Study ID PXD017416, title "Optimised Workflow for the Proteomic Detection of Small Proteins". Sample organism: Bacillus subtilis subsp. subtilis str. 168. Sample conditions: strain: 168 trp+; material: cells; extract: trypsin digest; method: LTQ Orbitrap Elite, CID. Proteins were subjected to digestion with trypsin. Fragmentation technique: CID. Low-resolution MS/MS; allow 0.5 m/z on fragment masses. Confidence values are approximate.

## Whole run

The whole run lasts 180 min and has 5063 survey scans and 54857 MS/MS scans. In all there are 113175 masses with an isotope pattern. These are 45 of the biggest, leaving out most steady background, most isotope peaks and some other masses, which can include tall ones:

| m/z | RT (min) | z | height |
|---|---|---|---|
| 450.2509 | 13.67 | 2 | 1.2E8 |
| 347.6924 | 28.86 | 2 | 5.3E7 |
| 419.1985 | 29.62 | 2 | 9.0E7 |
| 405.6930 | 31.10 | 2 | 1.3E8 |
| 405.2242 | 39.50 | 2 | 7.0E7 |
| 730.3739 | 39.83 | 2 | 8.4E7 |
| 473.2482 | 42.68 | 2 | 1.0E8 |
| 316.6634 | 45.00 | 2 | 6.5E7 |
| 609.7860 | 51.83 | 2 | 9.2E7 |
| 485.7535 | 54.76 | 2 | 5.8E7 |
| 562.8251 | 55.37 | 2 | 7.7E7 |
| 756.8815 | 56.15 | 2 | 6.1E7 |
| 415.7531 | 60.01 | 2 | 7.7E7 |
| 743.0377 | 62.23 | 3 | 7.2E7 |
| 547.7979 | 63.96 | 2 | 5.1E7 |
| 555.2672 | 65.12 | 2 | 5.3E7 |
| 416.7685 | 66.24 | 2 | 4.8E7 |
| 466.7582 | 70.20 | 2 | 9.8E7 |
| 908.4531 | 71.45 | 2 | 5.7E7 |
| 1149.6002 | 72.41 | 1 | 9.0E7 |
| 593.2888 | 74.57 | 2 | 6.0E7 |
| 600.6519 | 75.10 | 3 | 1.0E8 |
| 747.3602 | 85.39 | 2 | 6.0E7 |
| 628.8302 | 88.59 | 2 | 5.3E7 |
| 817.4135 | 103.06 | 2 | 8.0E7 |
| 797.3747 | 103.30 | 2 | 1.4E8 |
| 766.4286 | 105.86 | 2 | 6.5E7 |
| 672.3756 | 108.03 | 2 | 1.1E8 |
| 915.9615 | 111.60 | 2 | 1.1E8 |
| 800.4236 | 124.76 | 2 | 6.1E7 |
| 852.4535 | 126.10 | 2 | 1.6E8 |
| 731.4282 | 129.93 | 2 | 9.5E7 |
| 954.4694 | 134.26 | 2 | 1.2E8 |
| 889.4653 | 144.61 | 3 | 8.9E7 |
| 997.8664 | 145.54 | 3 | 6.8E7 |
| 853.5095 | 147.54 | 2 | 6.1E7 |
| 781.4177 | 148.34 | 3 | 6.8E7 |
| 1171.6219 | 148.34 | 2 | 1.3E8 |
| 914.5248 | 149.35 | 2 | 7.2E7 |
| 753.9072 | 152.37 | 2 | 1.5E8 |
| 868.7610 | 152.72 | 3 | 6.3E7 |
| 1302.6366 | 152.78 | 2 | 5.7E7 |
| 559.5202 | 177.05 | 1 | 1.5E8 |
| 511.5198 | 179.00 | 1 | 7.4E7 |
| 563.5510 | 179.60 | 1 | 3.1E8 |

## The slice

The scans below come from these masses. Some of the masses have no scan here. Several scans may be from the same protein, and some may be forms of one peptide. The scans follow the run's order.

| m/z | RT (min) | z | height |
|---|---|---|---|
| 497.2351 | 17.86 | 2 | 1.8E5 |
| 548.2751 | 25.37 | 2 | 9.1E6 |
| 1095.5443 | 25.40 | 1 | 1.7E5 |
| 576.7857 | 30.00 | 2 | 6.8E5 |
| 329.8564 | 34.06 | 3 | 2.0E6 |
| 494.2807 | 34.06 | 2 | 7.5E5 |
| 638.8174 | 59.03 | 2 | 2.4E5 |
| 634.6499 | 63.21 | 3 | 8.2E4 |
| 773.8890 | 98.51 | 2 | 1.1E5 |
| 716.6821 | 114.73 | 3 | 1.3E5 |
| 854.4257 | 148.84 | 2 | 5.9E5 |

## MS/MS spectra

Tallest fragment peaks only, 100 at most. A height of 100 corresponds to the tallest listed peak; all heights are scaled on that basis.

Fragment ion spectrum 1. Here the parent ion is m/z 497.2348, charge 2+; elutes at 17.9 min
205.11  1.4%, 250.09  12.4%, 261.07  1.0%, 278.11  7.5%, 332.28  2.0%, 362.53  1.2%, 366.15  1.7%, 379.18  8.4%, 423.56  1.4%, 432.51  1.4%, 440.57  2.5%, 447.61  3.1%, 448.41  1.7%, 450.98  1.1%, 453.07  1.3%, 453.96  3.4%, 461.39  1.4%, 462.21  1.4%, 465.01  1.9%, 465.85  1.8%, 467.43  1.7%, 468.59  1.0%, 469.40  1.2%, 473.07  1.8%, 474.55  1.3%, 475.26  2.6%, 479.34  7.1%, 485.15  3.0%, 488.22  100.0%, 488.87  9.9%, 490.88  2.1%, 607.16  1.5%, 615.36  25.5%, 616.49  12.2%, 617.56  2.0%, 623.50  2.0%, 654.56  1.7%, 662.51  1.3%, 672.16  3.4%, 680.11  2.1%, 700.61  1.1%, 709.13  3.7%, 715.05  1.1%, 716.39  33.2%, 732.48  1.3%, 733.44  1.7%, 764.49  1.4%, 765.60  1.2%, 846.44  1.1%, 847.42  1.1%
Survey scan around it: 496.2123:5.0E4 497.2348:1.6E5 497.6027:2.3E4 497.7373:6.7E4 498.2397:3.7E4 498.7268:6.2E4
What each peak is:
250.09	a2
278.11	b2
332.28	y3
379.18	b3
488.22	prec-H2O++
615.36	y6
616.49	y6 isotope
716.39	y7
Matches:
1) (+57.02)-GYTPADANK [medium, 65%]
From: DNA-directed RNA polymerase subunit alpha (rpoA, P20429), if the peptide is right

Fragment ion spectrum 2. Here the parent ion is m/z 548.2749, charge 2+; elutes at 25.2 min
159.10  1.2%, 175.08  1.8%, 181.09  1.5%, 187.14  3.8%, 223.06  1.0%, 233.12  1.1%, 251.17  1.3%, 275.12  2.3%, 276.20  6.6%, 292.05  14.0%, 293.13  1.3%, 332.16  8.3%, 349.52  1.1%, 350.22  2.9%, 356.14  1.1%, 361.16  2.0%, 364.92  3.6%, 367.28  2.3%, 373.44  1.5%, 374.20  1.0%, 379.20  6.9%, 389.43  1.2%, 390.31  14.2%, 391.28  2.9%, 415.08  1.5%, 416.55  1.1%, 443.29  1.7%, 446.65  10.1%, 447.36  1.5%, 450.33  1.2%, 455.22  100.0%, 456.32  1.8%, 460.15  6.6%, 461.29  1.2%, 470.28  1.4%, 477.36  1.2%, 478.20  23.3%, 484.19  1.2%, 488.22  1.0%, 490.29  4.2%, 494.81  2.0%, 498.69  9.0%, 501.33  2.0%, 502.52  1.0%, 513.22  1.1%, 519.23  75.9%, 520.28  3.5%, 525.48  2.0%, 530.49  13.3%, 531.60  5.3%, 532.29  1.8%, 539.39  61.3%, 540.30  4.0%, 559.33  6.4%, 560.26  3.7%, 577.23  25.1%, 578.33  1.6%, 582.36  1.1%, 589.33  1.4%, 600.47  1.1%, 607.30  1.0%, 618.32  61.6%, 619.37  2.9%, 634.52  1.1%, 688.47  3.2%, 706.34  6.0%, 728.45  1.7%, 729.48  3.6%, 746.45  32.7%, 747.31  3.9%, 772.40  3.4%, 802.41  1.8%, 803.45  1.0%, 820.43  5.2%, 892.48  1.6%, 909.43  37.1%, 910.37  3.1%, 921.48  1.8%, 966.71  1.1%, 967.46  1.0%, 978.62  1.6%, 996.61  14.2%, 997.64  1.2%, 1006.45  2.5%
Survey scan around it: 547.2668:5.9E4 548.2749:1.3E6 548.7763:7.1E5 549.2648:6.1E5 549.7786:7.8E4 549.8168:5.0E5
What each peak is:
187.14	b2
276.20	y2
332.16	b3-H2O
350.22	b3
390.31	y3
391.28	y3 isotope
455.22	y7++
460.15	b4-H2O
478.20	b4
498.69	y8++
519.23	y4
520.28	y4 isotope
539.39	prec-H2O++
559.33	b5-H2O
577.23	b5
578.33	b5 isotope
618.32	y5
619.37	y5 isotope
688.47	b6-H2O
706.34	b6
746.45	y6
747.31	y6 isotope
820.43	b7
909.43	y7
910.37	y7 isotope
996.61	y8
997.64	y8 isotope
Matches:
1) VSYQVENTR [high, 99%]
From: DNA-directed RNA polymerase subunit alpha (rpoA, P20429)

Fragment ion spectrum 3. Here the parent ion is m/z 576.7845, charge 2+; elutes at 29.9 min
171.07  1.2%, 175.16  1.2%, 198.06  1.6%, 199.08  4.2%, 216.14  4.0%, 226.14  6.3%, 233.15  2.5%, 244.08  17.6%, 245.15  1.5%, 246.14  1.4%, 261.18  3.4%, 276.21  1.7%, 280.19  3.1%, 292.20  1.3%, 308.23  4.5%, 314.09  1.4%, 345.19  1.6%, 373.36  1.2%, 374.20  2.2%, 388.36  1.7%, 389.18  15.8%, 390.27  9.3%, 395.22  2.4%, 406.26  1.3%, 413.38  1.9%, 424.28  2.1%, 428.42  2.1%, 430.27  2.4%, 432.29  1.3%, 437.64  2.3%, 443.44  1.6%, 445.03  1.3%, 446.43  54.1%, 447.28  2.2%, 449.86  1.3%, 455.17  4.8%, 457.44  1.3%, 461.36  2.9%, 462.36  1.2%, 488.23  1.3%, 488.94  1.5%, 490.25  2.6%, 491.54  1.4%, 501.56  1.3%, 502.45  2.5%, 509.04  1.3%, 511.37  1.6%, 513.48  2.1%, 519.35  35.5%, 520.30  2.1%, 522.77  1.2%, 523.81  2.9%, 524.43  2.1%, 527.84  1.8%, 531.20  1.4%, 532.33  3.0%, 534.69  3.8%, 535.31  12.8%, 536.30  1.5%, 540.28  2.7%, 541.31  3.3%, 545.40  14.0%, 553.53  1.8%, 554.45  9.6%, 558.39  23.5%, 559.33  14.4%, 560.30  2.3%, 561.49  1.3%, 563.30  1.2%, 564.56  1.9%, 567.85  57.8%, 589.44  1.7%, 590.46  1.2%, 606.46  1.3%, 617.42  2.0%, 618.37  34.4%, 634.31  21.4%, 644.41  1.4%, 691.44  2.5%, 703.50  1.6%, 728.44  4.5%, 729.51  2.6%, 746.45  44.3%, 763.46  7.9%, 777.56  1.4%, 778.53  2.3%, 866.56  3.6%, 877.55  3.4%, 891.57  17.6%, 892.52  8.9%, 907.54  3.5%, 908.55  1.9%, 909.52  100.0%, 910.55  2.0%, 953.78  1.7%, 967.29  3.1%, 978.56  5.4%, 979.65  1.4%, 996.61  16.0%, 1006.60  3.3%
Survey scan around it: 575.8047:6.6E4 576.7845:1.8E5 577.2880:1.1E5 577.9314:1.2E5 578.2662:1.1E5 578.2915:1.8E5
Against scan 2, the neutral mass is about 57.02 Da heavier. Recurring here: scan 2's y3, y4, y5, y6, y7 and y8. Shifted by that mass: scan 2's b2 to 244.08, b4 to 535.31, b5 to 634.31, b6 to 763.46, b7 to 877.55.
What each peak is:
216.14	a2
226.14	b2-H2O
244.08	b2
389.18	b3-H2O
390.27	y3
446.43	y7-H2O++
519.35	y4
520.30	y4 isotope
535.31	b4
536.30	b4 isotope
567.85	prec-H2O++
618.37	y5
634.31	b5
728.44	y6-H2O
746.45	y6
763.46	b6
877.55	b7
891.57	y7-H2O
909.52	y7
910.55	y7 isotope
996.61	y8
Matches:
1) (+57.02)-VSYQVENTR [fairly high, 90%]
From: DNA-directed RNA polymerase subunit alpha (rpoA, P20429)

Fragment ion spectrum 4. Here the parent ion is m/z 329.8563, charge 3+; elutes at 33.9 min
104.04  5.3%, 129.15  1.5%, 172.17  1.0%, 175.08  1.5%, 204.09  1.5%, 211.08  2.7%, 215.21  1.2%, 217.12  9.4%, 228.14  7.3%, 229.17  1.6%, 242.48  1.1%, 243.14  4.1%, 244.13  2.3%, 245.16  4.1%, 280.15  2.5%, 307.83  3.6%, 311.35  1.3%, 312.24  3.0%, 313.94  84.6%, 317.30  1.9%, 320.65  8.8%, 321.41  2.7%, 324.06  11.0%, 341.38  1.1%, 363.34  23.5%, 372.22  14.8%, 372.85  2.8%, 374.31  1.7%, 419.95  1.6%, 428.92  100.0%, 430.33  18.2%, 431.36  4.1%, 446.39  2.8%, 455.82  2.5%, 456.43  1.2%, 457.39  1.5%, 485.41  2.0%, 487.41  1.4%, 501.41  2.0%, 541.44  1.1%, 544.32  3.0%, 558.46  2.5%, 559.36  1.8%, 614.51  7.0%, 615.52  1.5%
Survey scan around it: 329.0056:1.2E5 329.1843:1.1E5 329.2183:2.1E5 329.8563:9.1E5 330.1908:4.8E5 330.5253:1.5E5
What each peak is:
217.12	a2
245.16	b2
307.83	y5++
324.06	prec-H2O+++
363.34	y6-H2O++
372.22	y3 or y6++
428.92	y7++
614.51	y5
615.52	y5 isotope
Matches:
1) MIEIEKPK [high, 99%]
From: DNA-directed RNA polymerase subunit alpha (rpoA, P20429)

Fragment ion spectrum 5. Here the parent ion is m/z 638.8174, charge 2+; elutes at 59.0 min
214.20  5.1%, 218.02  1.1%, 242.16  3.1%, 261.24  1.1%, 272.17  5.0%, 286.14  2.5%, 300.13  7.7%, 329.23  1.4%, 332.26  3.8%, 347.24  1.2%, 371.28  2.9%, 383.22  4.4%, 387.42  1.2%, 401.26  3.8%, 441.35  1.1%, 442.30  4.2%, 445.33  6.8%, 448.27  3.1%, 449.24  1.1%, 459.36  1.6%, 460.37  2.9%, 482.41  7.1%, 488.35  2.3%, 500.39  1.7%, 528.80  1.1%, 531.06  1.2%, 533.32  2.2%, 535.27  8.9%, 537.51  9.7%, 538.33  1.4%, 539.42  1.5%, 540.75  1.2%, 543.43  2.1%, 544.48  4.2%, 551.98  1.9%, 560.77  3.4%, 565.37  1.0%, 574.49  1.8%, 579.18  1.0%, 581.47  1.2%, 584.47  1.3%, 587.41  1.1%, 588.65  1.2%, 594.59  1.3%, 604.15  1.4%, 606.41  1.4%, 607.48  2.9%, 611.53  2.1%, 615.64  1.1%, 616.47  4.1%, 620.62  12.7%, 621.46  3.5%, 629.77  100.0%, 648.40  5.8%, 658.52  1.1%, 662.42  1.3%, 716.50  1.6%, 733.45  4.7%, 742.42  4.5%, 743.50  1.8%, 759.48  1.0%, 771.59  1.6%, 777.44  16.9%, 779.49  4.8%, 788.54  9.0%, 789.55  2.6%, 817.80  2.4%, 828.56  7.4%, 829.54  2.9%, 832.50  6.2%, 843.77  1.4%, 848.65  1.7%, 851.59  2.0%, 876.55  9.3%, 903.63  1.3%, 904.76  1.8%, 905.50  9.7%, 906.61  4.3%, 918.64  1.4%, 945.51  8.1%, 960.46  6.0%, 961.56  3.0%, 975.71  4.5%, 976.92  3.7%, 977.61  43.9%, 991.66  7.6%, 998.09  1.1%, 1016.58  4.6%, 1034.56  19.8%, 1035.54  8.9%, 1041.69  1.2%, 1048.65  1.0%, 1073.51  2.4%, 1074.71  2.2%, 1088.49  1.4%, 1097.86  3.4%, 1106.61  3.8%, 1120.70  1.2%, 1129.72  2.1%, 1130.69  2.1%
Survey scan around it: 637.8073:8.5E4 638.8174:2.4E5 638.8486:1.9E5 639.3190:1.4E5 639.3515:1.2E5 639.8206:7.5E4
What each peak is:
272.17	a2
300.13	b2
383.22	b3-H2O
401.26	b3
448.27	y4
449.24	y4 isotope
482.41	b4-H2O
535.27	y5
629.77	prec-H2O++
648.40	y6
742.42	b6
743.50	b6 isotope
777.44	y7
876.55	y8
960.46	y9-NH3
961.56	y9-NH3 isotope
977.61	y9
1106.61	y10
Matches:
1) (+57.02)-IETVEISDDAK [fairly high, 85%]
From: DNA-directed RNA polymerase subunit alpha (rpoA, P20429)

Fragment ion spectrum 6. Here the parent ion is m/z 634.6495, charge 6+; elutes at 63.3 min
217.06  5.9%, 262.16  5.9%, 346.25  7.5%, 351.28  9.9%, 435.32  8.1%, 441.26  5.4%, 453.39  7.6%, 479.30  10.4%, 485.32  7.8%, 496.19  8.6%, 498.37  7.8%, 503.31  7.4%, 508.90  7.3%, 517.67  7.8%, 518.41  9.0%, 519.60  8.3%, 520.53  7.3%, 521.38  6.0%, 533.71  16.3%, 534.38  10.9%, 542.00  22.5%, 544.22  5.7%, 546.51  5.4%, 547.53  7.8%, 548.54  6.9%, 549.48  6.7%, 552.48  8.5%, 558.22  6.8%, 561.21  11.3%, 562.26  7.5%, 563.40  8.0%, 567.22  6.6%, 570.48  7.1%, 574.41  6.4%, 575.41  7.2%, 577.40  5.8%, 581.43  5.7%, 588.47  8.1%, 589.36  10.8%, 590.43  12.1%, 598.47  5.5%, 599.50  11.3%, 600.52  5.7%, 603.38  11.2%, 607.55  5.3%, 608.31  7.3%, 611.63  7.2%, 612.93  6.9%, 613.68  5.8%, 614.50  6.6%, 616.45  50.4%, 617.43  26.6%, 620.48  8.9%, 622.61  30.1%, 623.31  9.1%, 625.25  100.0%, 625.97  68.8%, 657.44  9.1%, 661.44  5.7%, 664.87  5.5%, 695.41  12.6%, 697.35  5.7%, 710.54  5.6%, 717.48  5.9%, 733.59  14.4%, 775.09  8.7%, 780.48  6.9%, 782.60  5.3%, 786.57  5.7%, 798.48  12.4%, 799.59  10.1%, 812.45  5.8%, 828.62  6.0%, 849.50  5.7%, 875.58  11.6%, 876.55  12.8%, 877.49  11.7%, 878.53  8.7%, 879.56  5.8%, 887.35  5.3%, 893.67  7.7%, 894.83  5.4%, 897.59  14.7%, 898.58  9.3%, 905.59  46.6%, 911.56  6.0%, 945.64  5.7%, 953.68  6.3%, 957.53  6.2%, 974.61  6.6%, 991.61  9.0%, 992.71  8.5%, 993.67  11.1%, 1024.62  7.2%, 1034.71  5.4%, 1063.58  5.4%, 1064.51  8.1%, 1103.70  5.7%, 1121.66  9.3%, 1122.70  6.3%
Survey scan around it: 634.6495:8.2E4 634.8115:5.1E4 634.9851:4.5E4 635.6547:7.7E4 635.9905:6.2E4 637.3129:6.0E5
What each peak is: no assignments
Matches: unassigned

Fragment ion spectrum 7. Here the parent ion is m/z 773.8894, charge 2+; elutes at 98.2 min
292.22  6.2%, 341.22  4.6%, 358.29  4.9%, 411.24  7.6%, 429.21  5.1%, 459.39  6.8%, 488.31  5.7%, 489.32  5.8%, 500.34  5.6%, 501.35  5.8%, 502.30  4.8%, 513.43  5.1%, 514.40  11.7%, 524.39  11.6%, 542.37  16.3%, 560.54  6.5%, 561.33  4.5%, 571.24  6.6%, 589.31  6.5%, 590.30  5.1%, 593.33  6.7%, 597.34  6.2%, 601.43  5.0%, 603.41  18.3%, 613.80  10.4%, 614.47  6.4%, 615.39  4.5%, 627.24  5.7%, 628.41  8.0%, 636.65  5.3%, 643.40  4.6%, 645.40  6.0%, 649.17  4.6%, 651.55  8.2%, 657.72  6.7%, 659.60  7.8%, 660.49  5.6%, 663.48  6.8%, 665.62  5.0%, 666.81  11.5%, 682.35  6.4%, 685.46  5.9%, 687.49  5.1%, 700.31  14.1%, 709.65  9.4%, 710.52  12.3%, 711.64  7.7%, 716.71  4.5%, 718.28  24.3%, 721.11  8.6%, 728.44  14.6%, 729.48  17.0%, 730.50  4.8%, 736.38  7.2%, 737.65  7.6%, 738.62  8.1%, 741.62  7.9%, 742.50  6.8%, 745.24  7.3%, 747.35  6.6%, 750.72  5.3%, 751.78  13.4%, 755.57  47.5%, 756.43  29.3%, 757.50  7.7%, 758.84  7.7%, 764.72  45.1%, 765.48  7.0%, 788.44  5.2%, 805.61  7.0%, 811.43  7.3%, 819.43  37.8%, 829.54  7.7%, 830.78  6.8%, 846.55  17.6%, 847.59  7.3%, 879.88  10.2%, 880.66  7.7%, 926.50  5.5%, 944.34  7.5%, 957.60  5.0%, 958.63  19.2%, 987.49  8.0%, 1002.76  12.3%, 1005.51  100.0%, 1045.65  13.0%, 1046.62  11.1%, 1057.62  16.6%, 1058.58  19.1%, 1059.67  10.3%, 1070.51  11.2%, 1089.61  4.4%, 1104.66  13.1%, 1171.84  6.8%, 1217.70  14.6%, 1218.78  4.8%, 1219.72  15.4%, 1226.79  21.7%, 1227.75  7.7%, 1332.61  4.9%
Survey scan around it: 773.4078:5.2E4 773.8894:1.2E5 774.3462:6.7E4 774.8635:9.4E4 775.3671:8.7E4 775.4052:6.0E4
What each peak is: no assignments
Matches: no confident match

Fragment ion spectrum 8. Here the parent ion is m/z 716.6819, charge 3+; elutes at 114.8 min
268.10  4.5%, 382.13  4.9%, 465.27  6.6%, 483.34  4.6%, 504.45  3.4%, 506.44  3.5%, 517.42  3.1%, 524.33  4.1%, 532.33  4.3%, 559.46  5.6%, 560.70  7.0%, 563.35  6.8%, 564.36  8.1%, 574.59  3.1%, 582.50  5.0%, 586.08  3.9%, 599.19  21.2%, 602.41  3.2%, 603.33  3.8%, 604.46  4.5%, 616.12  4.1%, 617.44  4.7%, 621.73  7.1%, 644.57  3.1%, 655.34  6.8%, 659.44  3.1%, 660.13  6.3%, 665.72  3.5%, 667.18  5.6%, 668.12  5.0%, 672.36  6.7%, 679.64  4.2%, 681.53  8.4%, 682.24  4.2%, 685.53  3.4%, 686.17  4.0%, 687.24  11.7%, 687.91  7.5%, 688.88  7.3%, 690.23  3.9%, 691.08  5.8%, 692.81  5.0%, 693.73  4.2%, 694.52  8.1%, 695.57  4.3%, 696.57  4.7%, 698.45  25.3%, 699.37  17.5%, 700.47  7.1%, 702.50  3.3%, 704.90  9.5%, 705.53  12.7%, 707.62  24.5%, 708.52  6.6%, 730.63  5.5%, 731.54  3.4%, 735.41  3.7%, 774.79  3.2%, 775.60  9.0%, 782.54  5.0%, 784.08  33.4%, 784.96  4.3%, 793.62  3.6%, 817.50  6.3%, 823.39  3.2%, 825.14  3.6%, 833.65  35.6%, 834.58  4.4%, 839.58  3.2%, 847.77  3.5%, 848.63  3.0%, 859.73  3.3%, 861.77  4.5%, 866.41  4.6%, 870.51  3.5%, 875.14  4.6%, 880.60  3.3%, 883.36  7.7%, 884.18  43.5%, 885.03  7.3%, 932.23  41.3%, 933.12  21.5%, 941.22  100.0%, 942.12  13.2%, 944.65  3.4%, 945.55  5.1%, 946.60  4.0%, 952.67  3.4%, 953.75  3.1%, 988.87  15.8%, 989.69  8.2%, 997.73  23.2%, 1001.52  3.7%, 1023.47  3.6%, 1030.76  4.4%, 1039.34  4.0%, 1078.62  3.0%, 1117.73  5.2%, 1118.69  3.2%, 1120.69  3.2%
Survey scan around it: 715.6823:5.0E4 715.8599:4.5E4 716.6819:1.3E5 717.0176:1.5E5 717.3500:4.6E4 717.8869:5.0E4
What each peak is:
268.10	b3
382.13	b4
483.34	b5
524.33	y4
564.36	b6-H2O
599.19	y10++
784.08	y13++
833.65	y14++
883.36	y7
884.18	y15++
932.23	y16-H2O++
941.22	y16++
988.87	y17-H2O++ or y17-NH3++
997.73	y17++
1023.47	b10
Matches:
1) (+26.02)-AGINTVQELANKTEEDMMK [fairly high, 85%]
From: DNA-directed RNA polymerase subunit alpha (rpoA, P20429)

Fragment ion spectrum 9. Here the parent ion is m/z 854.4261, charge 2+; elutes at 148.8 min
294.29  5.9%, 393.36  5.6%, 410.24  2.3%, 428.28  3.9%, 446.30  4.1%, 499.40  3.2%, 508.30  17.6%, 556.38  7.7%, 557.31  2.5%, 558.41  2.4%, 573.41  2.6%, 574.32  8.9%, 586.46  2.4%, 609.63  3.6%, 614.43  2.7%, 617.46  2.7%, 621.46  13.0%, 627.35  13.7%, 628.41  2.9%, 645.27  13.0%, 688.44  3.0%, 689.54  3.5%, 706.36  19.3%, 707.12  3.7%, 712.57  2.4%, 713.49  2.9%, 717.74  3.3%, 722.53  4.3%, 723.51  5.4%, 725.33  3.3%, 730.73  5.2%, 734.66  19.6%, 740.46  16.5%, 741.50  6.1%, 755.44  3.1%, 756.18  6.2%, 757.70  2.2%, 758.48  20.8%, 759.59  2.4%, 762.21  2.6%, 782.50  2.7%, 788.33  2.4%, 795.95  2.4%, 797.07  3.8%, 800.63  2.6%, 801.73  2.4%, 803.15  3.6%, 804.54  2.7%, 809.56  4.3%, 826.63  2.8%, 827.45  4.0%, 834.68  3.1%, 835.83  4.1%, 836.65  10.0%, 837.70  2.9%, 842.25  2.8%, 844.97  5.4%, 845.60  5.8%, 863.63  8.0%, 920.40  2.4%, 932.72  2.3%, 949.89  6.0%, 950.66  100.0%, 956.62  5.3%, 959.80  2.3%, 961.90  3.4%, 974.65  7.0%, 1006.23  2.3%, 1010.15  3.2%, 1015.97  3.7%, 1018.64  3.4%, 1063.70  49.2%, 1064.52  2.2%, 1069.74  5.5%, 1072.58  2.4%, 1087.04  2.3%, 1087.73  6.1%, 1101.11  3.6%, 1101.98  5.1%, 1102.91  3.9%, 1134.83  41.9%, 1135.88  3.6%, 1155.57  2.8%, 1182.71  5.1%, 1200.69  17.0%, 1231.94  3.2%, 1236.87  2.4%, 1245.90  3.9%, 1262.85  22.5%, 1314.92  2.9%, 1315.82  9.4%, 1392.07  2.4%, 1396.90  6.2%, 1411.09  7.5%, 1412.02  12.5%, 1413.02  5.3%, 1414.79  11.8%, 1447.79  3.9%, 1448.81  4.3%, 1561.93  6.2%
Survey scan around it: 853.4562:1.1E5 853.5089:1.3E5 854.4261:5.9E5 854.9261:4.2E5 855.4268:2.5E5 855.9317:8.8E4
What each peak is:
294.29	y2
393.36	y3
428.28	b5-H2O
446.30	b5
508.30	y4
556.38	b6-H2O
574.32	b6
617.46	a7
621.46	y5
627.35	b7-H2O
645.27	b7
734.66	y6
740.46	b8-H2O
758.48	b8
759.59	b8 isotope
827.45	b9-H2O
863.63	y7
932.72	y8-H2O
950.66	y8
956.62	b10-H2O
974.65	b10
1063.70	y9
1064.52	y9 isotope
1087.73	b11
1134.83	y10
1135.88	y10 isotope
1182.71	b12-H2O
1200.69	b12
1245.90	y11-NH3
1262.85	y11
1315.82	b13
1414.79	b14
1448.81	y13
1561.93	b15
Matches:
1) SGDGEQAISELLDVFK [high, 99%]
From: Copper-sensing transcriptional repressor CsoR (csoR, O32222)

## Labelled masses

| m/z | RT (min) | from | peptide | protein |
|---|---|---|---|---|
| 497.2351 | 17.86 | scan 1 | (+57.02)-GYTPADANK (uncertain) | rpoA, if the peptide is right |
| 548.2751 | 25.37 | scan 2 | VSYQVENTR | rpoA |
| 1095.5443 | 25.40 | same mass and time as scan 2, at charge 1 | VSYQVENTR | rpoA |
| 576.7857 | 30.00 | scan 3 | (+57.02)-VSYQVENTR | rpoA |
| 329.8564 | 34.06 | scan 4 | MIEIEKPK | rpoA |
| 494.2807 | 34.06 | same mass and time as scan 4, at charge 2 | MIEIEKPK | rpoA |
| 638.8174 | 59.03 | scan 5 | (+57.02)-IETVEISDDAK | rpoA |
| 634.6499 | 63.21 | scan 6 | no label | - |
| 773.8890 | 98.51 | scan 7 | no label | - |
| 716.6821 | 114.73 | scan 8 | (+26.02)-AGINTVQELANKTEEDMMK | rpoA |
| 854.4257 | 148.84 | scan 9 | SGDGEQAISELLDVFK | csoR |

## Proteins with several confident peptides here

- Scans 2, 3, 4, 5 and 8: 4 peptides of DNA-directed RNA polymerase subunit alpha (rpoA, P20429). These scans cover residues 1-19, 176-184 and 269-287 of its 314 residues. Scan 1 may belong here too.